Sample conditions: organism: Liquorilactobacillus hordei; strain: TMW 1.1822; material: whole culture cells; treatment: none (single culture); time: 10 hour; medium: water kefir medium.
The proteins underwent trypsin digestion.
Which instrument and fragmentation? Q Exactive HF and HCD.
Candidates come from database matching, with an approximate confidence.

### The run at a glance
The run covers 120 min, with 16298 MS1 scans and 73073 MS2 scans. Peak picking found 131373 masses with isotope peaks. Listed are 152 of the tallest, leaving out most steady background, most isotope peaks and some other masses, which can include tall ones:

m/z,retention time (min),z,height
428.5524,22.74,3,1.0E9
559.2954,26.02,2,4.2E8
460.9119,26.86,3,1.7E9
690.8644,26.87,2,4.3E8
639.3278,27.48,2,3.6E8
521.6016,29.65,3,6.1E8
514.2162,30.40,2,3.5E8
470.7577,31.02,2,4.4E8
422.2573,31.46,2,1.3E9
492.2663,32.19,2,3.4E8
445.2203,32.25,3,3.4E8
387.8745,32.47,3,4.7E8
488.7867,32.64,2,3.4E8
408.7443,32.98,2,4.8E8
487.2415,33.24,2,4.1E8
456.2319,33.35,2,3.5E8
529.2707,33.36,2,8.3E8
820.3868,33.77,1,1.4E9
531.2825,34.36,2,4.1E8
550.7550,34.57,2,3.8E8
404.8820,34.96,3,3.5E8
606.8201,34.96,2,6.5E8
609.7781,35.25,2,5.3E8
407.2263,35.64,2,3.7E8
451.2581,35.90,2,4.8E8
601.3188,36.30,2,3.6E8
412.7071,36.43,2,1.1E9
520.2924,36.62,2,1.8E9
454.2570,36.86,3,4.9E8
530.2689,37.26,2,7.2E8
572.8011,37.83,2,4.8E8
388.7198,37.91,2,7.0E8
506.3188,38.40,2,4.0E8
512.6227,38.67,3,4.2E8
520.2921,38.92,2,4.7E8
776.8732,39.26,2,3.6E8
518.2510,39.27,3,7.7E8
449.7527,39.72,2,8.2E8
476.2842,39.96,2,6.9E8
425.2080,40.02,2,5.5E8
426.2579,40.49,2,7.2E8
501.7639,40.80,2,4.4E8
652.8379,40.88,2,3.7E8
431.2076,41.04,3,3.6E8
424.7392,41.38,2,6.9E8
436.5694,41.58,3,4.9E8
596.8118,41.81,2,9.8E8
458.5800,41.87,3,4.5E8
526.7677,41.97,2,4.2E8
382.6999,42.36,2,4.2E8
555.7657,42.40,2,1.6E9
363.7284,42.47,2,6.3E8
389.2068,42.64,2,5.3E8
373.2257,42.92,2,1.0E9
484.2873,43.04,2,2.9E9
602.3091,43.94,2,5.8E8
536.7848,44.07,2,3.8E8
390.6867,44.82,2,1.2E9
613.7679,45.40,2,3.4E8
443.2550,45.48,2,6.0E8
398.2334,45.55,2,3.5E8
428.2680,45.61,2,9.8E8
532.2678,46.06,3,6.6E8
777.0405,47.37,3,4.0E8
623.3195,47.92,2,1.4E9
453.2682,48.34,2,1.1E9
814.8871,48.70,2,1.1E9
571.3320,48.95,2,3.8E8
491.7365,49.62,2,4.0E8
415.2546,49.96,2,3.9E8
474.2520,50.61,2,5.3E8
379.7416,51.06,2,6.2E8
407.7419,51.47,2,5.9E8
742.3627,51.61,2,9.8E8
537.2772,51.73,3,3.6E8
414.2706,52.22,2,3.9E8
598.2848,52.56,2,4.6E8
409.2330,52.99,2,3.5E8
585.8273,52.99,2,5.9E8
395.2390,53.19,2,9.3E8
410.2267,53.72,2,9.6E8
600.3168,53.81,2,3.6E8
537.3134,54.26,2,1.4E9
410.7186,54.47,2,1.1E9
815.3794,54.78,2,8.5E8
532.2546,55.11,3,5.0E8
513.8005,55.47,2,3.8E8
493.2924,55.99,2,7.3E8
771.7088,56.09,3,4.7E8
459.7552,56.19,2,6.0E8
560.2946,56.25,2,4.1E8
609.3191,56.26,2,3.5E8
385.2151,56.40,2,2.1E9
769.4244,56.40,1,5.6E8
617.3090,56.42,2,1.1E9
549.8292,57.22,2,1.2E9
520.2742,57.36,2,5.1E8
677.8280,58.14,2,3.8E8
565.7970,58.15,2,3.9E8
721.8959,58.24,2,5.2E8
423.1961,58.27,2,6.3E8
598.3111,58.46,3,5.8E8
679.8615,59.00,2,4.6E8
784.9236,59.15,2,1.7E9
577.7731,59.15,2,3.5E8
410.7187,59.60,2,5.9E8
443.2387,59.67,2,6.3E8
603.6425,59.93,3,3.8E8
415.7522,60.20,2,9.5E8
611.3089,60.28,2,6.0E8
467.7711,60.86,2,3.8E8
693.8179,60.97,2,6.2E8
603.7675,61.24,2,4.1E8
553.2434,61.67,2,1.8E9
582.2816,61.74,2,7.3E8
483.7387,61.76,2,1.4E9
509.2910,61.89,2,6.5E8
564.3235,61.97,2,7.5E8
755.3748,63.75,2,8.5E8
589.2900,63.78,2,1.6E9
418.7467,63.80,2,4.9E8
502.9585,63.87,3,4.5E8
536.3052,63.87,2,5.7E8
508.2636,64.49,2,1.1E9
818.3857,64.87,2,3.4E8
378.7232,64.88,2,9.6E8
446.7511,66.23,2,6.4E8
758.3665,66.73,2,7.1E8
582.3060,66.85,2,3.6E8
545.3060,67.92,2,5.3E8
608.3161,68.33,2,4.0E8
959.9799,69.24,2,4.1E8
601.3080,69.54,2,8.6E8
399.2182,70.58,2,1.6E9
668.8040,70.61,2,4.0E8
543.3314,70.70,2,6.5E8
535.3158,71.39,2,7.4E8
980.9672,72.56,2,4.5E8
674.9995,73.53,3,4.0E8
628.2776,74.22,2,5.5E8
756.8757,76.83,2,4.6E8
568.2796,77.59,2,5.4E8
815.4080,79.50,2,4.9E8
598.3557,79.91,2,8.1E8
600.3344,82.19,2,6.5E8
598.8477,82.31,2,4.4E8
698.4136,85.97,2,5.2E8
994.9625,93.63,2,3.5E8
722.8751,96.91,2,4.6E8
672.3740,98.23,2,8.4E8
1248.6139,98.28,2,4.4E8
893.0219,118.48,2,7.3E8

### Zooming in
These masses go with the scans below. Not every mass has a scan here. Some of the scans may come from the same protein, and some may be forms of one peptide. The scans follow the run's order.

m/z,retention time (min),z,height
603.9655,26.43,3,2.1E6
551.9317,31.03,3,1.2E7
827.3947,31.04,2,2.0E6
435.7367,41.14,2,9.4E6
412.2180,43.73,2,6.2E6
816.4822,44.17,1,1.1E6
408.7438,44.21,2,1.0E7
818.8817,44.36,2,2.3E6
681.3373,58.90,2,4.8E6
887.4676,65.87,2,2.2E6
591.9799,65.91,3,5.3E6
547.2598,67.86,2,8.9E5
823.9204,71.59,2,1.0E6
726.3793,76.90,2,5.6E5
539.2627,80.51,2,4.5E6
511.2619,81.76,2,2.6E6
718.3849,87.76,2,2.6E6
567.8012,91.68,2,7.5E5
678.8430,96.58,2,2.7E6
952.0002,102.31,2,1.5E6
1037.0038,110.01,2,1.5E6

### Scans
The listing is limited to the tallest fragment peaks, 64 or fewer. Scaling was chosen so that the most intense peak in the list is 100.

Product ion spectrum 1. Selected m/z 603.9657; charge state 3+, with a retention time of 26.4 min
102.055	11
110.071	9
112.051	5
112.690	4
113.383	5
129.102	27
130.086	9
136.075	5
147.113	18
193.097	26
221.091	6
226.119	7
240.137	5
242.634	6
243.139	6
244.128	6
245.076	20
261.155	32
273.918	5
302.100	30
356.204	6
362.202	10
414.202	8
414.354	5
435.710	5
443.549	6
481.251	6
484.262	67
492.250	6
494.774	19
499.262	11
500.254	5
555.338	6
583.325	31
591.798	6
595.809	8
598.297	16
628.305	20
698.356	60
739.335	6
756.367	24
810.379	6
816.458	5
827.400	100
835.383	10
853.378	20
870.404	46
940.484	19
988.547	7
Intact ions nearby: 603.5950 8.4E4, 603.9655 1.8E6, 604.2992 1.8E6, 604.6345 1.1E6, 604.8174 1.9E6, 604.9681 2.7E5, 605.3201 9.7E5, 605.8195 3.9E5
Putative peptide: RQAQVDELNQEHTNK
Est. probability: 99%
Protein: Glycerol-3-phosphate dehydrogenase [NAD(P)+] (gpsA, A0A3S6QMS8, Liquorilactobacillus hordei)
Annotation:
mz,ion
102.055,imm. E
110.071,imm. H
129.102,y(1)-H2O+
130.086,y(1)-NH3+
147.113,y(1)+
242.634,b(4)++
244.128,y(2)-NH3+
245.076,DE internal
261.155,y(2)+
356.204,b(3)+
362.202,y(3)+
414.202,b(7)++
435.710,y(7)++
481.251,y(4)-H2O+
484.262,b(4)+
492.250,y(8)++
499.262,y(4)+
555.338,a(5)+
583.325,b(5)+
591.798,b(10)++
598.297,prec-NH3+++
628.305,y(5)+
698.356,b(6)+
739.335,y(6)-NH3+
756.367,y(6)+
810.379,b(7)-NH3+
827.400,b(7)+
853.378,y(7)-NH3+
870.404,y(7)+
940.484,b(8)+

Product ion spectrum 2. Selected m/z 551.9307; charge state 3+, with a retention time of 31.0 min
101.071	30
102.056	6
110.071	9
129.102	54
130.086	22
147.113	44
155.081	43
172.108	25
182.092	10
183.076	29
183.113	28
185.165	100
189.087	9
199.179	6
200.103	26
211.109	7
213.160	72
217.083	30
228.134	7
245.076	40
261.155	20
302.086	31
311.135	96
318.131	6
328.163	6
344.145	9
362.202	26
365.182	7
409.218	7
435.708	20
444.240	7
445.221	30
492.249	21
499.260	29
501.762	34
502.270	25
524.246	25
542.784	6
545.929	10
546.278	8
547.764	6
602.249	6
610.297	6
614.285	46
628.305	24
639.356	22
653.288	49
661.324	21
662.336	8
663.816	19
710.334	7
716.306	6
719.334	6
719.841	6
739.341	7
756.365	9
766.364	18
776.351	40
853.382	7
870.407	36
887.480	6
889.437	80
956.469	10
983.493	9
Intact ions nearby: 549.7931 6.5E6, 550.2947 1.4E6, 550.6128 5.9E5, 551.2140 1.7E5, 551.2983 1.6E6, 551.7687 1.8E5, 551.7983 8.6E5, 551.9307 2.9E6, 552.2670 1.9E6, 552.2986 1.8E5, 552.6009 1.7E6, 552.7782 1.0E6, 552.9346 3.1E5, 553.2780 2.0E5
Compared with scan 1, the neutral mass is about 156.11 Da lighter. Recurring here: scan 1's y(2)+, y(3)+, y(4)+, y(5)+, y(6)+, y(7)+, y(7)++ and y(8)++. Moved by the same mass: scan 1's b(3)+ to 200.103 (b(2)+ here), b(4)+ to 328.163 (b(3)+ here).
Putative peptide: QAQVDELNQEHTNK
Est. probability: 99%
Protein: Glycerol-3-phosphate dehydrogenase [NAD(P)+] (gpsA, A0A3S6QMS8, Liquorilactobacillus hordei)
Annotation:
mz,ion
101.071,a(1)+
102.056,imm. E
110.071,imm. H
129.102,y(1)-H2O+
130.086,y(1)-NH3+
147.113,y(1)+
172.108,a(2)+
182.092,b(2)-H2O+
183.076,b(2)-NH3+
200.103,b(2)+
217.083,DE-CO internal
228.134,QV internal
245.076,DE internal
261.155,y(2)+
311.135,b(3)-NH3+
328.163,b(3)+
344.145,VDE internal
362.202,y(3)+
409.218,b(4)-H2O+
435.708,y(7)++
492.249,y(8)++
499.260,y(4)+
524.246,b(5)-H2O+
545.929,prec-H2O+++
547.764,y(9)-H2O++
610.297,y(5)-H2O+
614.285,y(10)++
628.305,y(5)+
653.288,b(6)-H2O+
663.816,y(11)++
719.334,y(12)-NH3++
719.841,y(12)-NH3++ 13C
739.341,y(6)-NH3+
756.365,y(6)+
766.364,b(7)-H2O+
853.382,y(7)-NH3+
870.407,y(7)+
983.493,y(8)+

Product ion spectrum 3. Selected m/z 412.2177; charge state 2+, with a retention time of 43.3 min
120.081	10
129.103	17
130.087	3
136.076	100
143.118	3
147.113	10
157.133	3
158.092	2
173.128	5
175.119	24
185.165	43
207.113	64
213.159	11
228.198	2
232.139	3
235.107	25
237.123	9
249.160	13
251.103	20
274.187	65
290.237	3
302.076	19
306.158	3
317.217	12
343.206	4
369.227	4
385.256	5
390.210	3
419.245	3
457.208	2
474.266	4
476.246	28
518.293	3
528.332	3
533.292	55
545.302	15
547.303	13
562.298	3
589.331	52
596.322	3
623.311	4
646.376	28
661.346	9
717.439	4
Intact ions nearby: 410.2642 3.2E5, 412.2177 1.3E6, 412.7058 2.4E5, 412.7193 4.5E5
Putative peptide: AYLSDVR
Est. probability: 90%
Protein: Glycerol-3-phosphate dehydrogenase [NAD(P)+] (gpsA, A0A3S6QMS8, Liquorilactobacillus hordei)
Annotation:
mz,ion
136.076,imm. Y
158.092,y(1)-NH3+
175.119,y(1)+
207.113,a(2)+
235.107,b(2)+
274.187,y(2)+
476.246,y(4)+
589.331,y(5)+

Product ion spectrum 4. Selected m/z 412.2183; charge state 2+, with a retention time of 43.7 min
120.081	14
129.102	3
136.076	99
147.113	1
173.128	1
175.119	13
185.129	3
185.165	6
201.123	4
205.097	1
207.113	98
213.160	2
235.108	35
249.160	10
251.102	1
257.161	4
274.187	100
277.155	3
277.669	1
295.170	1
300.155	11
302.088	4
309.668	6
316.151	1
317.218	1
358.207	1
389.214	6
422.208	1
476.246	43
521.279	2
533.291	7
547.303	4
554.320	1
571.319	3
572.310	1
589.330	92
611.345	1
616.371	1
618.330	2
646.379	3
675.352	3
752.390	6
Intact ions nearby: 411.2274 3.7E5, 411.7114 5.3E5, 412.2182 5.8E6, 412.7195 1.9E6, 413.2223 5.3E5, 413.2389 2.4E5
The same precursor as scan 3 and at about the same time. The peaks in common include scan 3's b(2)+, y(1)+, y(2)+, y(4)+ and y(5)+.
Putative peptide: AYLSDVR
Est. probability: 99%
Protein: Glycerol-3-phosphate dehydrogenase [NAD(P)+] (gpsA, A0A3S6QMS8, Liquorilactobacillus hordei)
Annotation:
mz,ion
136.076,imm. Y
173.128,LS-CO internal
175.119,y(1)+
201.123,LS internal
207.113,a(2)+
235.108,b(2)+
249.160,YL-CO internal
257.161,y(2)-NH3+
274.187,y(2)+
277.155,YL internal
295.170,y(5)++
316.151,LSD internal
389.214,y(3)+
476.246,y(4)+
571.319,y(5)-H2O+
572.310,y(5)-NH3+
589.330,y(5)+
752.390,y(6)+

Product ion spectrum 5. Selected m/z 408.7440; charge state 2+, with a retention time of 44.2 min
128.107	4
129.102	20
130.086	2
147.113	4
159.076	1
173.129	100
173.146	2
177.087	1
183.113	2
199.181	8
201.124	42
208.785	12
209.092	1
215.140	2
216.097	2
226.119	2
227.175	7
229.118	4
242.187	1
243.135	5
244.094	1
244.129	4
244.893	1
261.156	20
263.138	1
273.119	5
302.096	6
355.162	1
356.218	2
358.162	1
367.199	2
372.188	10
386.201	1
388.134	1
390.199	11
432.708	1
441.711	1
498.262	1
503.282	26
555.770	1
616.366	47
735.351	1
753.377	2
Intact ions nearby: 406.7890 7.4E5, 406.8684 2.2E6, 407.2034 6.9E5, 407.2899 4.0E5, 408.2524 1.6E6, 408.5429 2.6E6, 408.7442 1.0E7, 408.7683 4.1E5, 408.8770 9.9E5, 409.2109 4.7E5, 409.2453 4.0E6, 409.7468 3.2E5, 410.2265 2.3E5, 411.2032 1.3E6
Putative peptide: SIILENK
Est. probability: 95%
Protein: Histidinol-phosphate aminotransferase (hisC, A0A3Q8CCP2, Liquorilactobacillus hordei)
Annotation:
mz,ion
129.102,y(1)-H2O+
130.086,y(1)-NH3+
147.113,y(1)+
173.129,a(2)+
183.113,b(2)-H2O+
199.181,II-CO internal
201.124,b(2)+
215.140,LE-CO internal
216.097,EN-CO internal
227.175,II internal
243.135,LE internal
244.094,EN internal
244.129,y(2)-NH3+
261.156,y(2)+
356.218,ILE internal
372.188,y(3)-H2O+
390.199,y(3)+
503.282,y(4)+
616.366,y(5)+

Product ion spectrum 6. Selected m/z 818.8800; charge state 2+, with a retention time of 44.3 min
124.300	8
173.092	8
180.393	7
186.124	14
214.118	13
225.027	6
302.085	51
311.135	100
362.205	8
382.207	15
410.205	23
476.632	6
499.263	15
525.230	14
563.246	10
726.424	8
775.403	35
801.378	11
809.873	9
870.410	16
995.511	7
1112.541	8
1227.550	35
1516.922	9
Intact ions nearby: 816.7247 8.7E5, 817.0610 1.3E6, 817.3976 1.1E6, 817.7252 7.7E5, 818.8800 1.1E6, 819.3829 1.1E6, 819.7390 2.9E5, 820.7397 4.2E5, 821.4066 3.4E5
Compared with scan 2, this peptide measures about 17.02 Da lighter. Shared peaks include scan 2's y(3)+, y(4)+ and y(7)+. Shifted by that mass: that scan's b(3)+ to 311.135.
Putative peptide: [-17.0265]-QAQVDELNQEHTNK
Est. probability: 90%
Protein: Glycerol-3-phosphate dehydrogenase [NAD(P)+] (gpsA, A0A3S6QMS8, Liquorilactobacillus hordei)
Annotation:
mz,ion
311.135,b(3)+
362.205,y(3)+
382.207,a(4)+
410.205,b(4)+
499.263,y(4)+
525.230,b(5)+
809.873,prec-H2O++
870.410,y(7)+
1112.541,y(9)+
1227.550,y(10)+

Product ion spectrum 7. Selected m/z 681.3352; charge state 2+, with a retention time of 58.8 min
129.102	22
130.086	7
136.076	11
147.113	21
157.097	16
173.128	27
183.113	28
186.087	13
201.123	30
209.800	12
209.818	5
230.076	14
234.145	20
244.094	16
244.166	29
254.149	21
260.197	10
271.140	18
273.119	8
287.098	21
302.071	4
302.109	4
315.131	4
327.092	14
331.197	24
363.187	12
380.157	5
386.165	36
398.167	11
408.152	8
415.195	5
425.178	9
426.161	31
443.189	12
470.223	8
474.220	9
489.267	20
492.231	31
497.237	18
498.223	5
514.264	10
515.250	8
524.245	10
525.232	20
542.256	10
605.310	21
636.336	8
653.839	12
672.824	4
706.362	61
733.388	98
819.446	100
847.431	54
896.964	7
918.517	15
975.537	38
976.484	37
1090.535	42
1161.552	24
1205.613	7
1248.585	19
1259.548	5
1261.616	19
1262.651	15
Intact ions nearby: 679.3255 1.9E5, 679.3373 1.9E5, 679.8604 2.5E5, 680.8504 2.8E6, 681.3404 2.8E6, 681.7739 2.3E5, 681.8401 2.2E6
Putative peptide: LSANENPFGTSPK
Est. probability: 99%
Protein: Histidinol-phosphate aminotransferase (hisC, A0A3Q8CCP2, Liquorilactobacillus hordei)
Annotation:
mz,ion
129.102,y(1)-H2O+
130.086,y(1)-NH3+
147.113,y(1)+
173.128,a(2)+
183.113,b(2)-H2O+
186.087,AN internal
201.123,b(2)+
244.094,NE internal
244.166,y(2)+
254.149,b(3)-H2O+
273.119,SAN internal
315.131,ANE internal
331.197,y(3)+
489.267,y(5)+
497.237,b(5)-H2O+
498.223,b(5)-NH3+
515.250,b(5)+
636.336,y(6)+
672.824,prec-NH3++
733.388,y(7)+
847.431,y(8)+
1161.552,y(11)+
1248.585,y(12)+

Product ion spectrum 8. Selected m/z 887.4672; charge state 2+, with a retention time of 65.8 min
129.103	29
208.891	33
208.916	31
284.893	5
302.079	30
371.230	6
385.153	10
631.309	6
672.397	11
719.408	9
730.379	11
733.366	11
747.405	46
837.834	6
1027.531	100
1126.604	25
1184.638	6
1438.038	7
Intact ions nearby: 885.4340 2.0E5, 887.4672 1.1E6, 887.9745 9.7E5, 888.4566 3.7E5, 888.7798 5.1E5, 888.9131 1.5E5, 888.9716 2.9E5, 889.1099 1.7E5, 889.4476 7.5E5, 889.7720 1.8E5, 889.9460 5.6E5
Putative peptide: KIENYVPEEPIESVK
Est. probability: 90%
Protein: Histidinol-phosphate aminotransferase (hisC, A0A3Q8CCP2, Liquorilactobacillus hordei)
Annotation:
mz,ion
129.103,y(1)-H2O+
371.230,b(3)+
631.309,b(5)-NH3+
672.397,y(6)+
719.408,a(6)+
730.379,b(6)-NH3+
747.405,b(6)+
1027.531,y(9)+
1126.604,y(10)+

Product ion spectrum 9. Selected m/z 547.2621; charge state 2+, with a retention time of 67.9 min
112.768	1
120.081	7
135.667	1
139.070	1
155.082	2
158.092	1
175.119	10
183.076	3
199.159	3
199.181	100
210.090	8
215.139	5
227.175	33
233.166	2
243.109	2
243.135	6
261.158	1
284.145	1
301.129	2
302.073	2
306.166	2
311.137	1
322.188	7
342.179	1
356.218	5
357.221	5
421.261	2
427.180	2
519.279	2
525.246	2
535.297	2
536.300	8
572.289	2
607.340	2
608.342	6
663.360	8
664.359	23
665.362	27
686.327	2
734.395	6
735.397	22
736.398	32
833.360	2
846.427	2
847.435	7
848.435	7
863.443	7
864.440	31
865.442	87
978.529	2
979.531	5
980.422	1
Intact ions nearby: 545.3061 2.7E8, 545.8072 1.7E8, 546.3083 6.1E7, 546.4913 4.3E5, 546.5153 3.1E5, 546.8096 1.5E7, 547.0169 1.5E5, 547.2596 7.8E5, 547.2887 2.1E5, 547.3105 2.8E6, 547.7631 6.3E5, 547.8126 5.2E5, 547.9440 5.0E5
Putative peptide: IFM[+15.9949]NSYFR
Est. probability: 90%
Protein: Glycerol-3-phosphate dehydrogenase [NAD(P)+] (gpsA, A0A3S6QMS8, Liquorilactobacillus hordei)
Annotation:
mz,ion
120.081,imm. F
158.092,y(1)-NH3+
175.119,y(1)+
233.166,a(2)+
261.158,b(2)+
322.188,y(2)+
572.289,y(4)+
686.327,y(5)+
833.360,y(6)+
980.422,y(7)+

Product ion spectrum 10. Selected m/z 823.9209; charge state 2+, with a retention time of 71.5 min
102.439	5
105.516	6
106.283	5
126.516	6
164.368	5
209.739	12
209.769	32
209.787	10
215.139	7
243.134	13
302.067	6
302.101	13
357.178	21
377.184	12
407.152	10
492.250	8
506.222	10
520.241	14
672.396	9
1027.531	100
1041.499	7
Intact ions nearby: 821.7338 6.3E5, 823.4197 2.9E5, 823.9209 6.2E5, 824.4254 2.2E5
Putative peptide: IENYVPEEPIESVK at M+1
Est. probability: 90%
Protein: Histidinol-phosphate aminotransferase (hisC, A0A3Q8CCP2, Liquorilactobacillus hordei)
Annotation:
mz,ion
215.139,a(2)+
243.134,b(2)+
357.178,b(3)+
377.184,NYV internal
506.222,ENYV internal
520.241,b(4)+
672.396,y(6)+
1027.531,y(9)+

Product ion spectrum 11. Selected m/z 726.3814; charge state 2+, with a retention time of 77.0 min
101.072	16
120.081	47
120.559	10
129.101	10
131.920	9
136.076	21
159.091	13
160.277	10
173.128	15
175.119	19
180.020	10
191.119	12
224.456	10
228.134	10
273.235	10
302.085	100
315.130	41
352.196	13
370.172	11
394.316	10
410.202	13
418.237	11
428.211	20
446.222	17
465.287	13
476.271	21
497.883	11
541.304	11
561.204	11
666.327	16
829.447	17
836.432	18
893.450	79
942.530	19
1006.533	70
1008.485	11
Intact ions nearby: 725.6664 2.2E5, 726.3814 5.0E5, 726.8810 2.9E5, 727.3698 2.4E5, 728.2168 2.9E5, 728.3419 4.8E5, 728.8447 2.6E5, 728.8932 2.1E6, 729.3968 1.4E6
Putative peptide: SGSTILGGIM[+15.9949]VGTSR
Est. probability: 90%
Protein: Undecaprenyl-diphosphatase (uppP, A0A3S6QRN4, Liquorilactobacillus hordei)
Annotation:
mz,ion
175.119,y(1)+
228.134,LGG internal
315.130,b(4)-H2O+
410.202,y(8)-NH3++
428.211,b(5)-H2O+
446.222,b(5)+
541.304,b(6)-H2O+
666.327,y(6)+
829.447,y(9)-CH4SO+
836.432,y(8)+
893.450,y(9)+
942.530,y(10)-CH4SO+
1006.533,y(10)+

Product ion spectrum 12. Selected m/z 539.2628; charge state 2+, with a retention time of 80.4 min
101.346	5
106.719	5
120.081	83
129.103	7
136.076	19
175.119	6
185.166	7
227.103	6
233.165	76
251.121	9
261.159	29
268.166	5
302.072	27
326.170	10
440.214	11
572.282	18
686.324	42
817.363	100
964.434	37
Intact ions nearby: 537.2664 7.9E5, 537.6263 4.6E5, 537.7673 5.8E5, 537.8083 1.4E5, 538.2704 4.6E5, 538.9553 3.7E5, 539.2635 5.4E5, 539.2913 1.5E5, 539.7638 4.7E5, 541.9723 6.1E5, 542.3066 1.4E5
Against scan 9, this peptide measures about 16.00 Da lighter. The peaks in common include scan 9's b(2)+, y(1)+, y(4)+ and y(5)+. Shifted by that mass: scan 9's y(6)+ to 817.363, y(7)+ to 964.434.
Putative peptide: IFMNSYFR
Est. probability: 99%
Protein: Glycerol-3-phosphate dehydrogenase [NAD(P)+] (gpsA, A0A3S6QMS8, Liquorilactobacillus hordei)
Annotation:
mz,ion
120.081,imm. F
136.076,imm. Y
175.119,y(1)+
233.165,a(2)+
261.159,b(2)+
572.282,y(4)+
686.324,y(5)+
817.363,y(6)+
964.434,y(7)+

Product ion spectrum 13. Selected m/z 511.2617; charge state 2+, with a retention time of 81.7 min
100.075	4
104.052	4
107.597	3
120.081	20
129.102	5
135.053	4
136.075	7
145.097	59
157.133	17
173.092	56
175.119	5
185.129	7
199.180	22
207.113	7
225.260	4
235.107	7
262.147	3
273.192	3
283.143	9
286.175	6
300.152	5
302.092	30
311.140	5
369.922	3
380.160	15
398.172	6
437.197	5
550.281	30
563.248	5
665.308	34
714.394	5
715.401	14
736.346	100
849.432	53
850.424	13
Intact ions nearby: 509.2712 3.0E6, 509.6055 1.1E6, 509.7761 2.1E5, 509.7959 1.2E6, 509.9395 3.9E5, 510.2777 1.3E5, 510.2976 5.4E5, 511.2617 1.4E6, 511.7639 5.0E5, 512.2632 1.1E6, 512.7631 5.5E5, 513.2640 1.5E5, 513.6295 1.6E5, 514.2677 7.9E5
Putative peptide: TAIADLMMR
Est. probability: 99%
Protein: Glycerol-3-phosphate dehydrogenase [NAD(P)+] (gpsA, A0A3S6QMS8, Liquorilactobacillus hordei)
Annotation:
mz,ion
104.052,imm. M
145.097,a(2)+
157.133,AI-CO internal
173.092,b(2)+
175.119,y(1)+
185.129,AI internal
286.175,b(3)+
300.152,IAD internal
437.197,y(3)+
550.281,y(4)+
665.308,y(5)+
736.346,y(6)+
849.432,y(7)+

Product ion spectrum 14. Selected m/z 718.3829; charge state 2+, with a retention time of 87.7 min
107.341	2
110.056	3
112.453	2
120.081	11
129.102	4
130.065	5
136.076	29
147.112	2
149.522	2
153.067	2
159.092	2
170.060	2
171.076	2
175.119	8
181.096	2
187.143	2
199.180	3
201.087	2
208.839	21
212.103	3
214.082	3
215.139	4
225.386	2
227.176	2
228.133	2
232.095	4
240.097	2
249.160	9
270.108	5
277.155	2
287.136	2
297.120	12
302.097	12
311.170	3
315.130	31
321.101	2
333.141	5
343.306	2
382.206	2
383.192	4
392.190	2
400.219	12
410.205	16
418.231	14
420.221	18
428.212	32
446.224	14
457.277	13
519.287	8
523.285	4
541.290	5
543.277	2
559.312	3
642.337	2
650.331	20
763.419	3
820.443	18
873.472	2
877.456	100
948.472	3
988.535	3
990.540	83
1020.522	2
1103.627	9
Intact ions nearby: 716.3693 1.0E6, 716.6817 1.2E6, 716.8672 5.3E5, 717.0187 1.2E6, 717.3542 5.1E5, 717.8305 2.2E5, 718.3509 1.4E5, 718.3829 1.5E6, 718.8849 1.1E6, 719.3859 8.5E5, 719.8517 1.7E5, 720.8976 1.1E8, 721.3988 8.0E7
Relative to scan 11, the neutral mass is about 16.00 Da lighter. Recurring here: that scan's b(5)+ and y(1)+. Moved by the same mass: scan 11's y(6)+ to 650.331, y(8)+ to 820.443, y(9)+ to 877.456, y(10)+ to 990.540.
Putative peptide: SGSTILGGIMVGTSR
Est. probability: 99%
Protein: Undecaprenyl-diphosphatase (uppP, A0A3S6QRN4, Liquorilactobacillus hordei)
Annotation:
mz,ion
175.119,y(1)+
187.143,TI-CO internal
199.180,IL-CO internal
214.082,b(3)-H2O+
215.139,TI internal
227.176,IL internal
228.133,LGG internal
232.095,b(3)+
315.130,b(4)-H2O+
333.141,b(4)+
382.206,y(7)++
418.231,a(5)+
420.221,y(4)+
428.212,b(5)-H2O+
446.224,b(5)+
519.287,y(5)+
559.312,b(6)+
650.331,y(6)+
763.419,y(7)+
820.443,y(8)+
877.456,y(9)+
990.540,y(10)+
1103.627,y(11)+

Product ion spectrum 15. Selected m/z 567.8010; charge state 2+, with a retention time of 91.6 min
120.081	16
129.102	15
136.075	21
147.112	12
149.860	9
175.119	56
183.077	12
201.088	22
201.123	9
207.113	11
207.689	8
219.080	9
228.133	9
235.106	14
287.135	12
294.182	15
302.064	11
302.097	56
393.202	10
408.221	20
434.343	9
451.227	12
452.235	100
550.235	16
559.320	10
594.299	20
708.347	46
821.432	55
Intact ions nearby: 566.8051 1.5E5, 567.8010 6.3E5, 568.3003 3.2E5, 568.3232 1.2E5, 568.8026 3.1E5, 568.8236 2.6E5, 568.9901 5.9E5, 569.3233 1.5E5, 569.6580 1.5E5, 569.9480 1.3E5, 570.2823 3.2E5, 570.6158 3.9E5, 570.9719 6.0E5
Putative peptide: EAILNWNFK
Est. probability: 99%
Protein: Histidinol-phosphate aminotransferase (hisC, A0A3Q8CCP2, Liquorilactobacillus hordei)
Annotation:
mz,ion
120.081,imm. F
129.102,y(1)-H2O+
147.112,y(1)+
183.077,b(2)-H2O+
201.088,b(2)+
294.182,y(2)+
408.221,y(3)+
594.299,y(4)+
708.347,y(5)+
821.432,y(6)+

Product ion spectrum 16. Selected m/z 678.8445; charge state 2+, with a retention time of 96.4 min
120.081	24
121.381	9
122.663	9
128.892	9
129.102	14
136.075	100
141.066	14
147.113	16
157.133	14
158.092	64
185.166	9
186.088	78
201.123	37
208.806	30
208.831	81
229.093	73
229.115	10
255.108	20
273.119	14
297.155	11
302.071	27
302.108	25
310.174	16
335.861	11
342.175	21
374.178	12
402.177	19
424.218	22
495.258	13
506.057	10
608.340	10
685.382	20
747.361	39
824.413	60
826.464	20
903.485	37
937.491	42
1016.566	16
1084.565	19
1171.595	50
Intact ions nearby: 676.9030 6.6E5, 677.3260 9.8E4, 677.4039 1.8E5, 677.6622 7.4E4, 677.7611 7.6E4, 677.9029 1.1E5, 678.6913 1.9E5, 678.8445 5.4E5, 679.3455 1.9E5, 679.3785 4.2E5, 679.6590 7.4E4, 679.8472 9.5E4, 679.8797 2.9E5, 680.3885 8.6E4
Putative peptide: NASFLSELANYK
Est. probability: 99%
Protein: Histidinol-phosphate aminotransferase (hisC, A0A3Q8CCP2, Liquorilactobacillus hordei)
Annotation:
mz,ion
120.081,imm. F
129.102,y(1)-H2O+
136.075,imm. Y
147.113,y(1)+
158.092,a(2)+
186.088,b(2)+
201.123,LS internal
255.108,b(3)-H2O+
273.119,b(3)+
310.174,y(2)+
402.177,b(4)-H2O+
424.218,y(3)+
495.258,y(4)+
608.340,y(5)+
824.413,y(7)+
937.491,y(8)+
1084.565,y(9)+
1171.595,y(10)+

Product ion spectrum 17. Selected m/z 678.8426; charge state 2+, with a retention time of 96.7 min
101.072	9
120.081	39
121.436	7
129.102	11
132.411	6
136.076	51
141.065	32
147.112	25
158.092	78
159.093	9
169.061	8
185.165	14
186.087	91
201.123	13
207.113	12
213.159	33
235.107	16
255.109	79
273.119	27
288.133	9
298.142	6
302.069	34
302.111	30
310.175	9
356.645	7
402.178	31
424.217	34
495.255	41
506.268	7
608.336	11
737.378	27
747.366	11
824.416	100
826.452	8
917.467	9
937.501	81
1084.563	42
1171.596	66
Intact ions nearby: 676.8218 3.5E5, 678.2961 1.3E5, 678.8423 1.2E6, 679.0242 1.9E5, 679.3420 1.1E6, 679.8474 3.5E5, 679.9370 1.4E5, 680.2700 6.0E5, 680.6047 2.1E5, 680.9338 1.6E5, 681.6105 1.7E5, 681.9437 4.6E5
The same precursor as scan 16 and at about the same time. The peaks in common include scan 16's y(2)+, y(3)+, y(4)+, y(5)+, y(7)+, y(8)+, y(9)+ and y(10)+.
Putative peptide: NASFLSELANYK
Est. probability: 99%
Protein: Histidinol-phosphate aminotransferase (hisC, A0A3Q8CCP2, Liquorilactobacillus hordei)
Annotation:
mz,ion
120.081,imm. F
129.102,y(1)-H2O+
136.076,imm. Y
147.112,y(1)+
158.092,a(2)+
169.061,b(2)-NH3+
186.087,b(2)+
201.123,LS internal
207.113,SF-CO internal
235.107,SF internal
255.109,b(3)-H2O+
273.119,b(3)+
310.175,y(2)+
402.178,b(4)-H2O+
424.217,y(3)+
495.255,y(4)+
608.336,y(5)+
737.378,y(6)+
824.416,y(7)+
937.501,y(8)+
1084.563,y(9)+
1171.596,y(10)+

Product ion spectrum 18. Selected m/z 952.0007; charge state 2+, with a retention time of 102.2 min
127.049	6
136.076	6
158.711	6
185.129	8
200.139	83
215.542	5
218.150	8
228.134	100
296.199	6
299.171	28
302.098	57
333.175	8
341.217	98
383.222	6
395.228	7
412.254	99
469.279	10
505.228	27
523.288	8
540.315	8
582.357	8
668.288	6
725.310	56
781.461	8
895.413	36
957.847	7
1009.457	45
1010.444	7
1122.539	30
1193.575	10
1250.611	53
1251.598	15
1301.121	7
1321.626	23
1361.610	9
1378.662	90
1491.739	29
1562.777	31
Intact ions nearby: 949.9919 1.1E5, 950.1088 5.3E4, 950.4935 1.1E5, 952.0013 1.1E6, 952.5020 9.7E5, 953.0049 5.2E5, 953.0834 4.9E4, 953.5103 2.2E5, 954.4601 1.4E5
Putative peptide: NIIALGAGALNGLGYGDDAK
Est. probability: 99%
Protein: Glycerol-3-phosphate dehydrogenase [NAD(P)+] (gpsA, A0A3S6QMS8, Liquorilactobacillus hordei)
Annotation:
mz,ion
136.076,imm. Y
185.129,IA internal
200.139,a(2)+
218.150,y(2)+
228.134,b(2)+
299.171,ALN internal
302.098,DDA internal
333.175,y(3)+
341.217,b(3)+
395.228,b(4)-NH3+
412.254,b(4)+
505.228,y(5)+
582.357,b(6)+
668.288,y(6)+
725.310,y(7)+
781.461,b(9)+
895.413,y(9)+
1009.457,y(10)+
1122.539,y(11)+
1193.575,y(12)+
1250.611,y(13)+
1321.626,y(14)+
1361.610,y(15)-NH3+
1378.662,y(15)+
1491.739,y(16)+
1562.777,y(17)+

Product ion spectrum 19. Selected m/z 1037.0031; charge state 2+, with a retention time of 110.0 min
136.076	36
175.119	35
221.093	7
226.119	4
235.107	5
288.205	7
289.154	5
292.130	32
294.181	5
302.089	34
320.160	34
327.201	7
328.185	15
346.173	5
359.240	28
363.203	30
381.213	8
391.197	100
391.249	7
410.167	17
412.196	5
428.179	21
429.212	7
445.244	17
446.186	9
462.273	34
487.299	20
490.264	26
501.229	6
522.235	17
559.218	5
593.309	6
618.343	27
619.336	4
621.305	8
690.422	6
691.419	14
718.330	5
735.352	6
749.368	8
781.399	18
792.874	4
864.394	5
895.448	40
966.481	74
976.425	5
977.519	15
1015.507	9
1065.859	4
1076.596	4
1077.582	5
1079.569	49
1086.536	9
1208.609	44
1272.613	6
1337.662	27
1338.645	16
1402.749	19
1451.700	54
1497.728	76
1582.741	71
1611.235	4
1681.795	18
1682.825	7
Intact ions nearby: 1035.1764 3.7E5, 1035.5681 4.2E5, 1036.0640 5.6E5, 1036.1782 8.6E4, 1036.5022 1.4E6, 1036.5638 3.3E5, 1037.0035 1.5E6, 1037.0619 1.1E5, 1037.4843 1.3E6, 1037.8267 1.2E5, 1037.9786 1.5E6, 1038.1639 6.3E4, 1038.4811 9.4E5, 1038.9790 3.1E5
Putative peptide: VGYAVMNEELANYMQAIR at M+1
Est. probability: 99%
Protein: Histidinol-phosphate aminotransferase (hisC, A0A3Q8CCP2, Liquorilactobacillus hordei)
Annotation:
mz,ion
136.076,imm. Y
175.119,y(1)+
221.093,GY internal
235.107,YA internal
288.205,y(2)+
292.130,GYA internal
320.160,b(3)+
359.240,y(3)+
363.203,a(4)+
391.197,b(4)+
462.273,a(5)+
487.299,y(4)+
490.264,b(5)+
593.309,a(6)+
618.343,y(5)+
621.305,b(6)+
718.330,b(7)-NH3+
735.352,b(7)+
781.399,y(6)+
864.394,b(8)+
895.448,y(7)+
966.481,y(8)+
976.425,b(9)-NH3+
1079.569,y(9)+
1208.609,y(10)+
1337.662,y(11)+
1451.700,y(12)+
1582.741,y(13)+
1681.795,y(14)+

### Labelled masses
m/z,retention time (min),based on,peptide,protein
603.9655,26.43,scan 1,RQAQVDELNQEHTNK,gpsA
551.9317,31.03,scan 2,QAQVDELNQEHTNK,gpsA
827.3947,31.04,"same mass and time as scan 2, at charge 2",QAQVDELNQEHTNK,gpsA
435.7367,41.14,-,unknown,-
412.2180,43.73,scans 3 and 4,AYLSDVR,gpsA
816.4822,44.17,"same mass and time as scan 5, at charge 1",SIILENK,hisC
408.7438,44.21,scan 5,SIILENK,hisC
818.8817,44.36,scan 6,[-17.0265]-QAQVDELNQEHTNK,gpsA
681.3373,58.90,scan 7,LSANENPFGTSPK,hisC
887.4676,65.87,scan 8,KIENYVPEEPIESVK,hisC
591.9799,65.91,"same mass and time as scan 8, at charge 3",KIENYVPEEPIESVK,hisC
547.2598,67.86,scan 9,IFM[+15.9949]NSYFR,gpsA
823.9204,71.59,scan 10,IENYVPEEPIESVK at M+1,hisC
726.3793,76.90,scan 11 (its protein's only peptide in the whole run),SGSTILGGIM[+15.9949]VGTSR,uppP (rests on one peptide)
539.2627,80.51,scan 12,IFMNSYFR,gpsA
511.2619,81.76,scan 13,TAIADLMMR,gpsA
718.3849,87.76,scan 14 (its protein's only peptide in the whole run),SGSTILGGIMVGTSR,uppP (rests on one peptide)
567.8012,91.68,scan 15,EAILNWNFK,hisC
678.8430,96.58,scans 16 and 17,NASFLSELANYK,hisC
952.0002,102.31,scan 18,NIIALGAGALNGLGYGDDAK,gpsA
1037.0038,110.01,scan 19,VGYAVMNEELANYMQAIR at M+1,hisC

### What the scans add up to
- Scans 1, 2, 3, 4, 6, 9, 12, 13 and 18: 6 peptides of Glycerol-3-phosphate dehydrogenase [NAD(P)+] (gpsA, A0A3S6QMS8, Liquorilactobacillus hordei). These scans cover residues 34-55, 172-179, 197-216 and 323-331 of its 340 residues.
- Scans 5, 7, 8, 10, 15, 16, 17 and 19: 7 peptides of Histidinol-phosphate aminotransferase (hisC, A0A3Q8CCP2, Liquorilactobacillus hordei). These scans cover residues 7-21, 32-44, 47-55, 202-213, 232-249 and 350-356 of its 356 residues.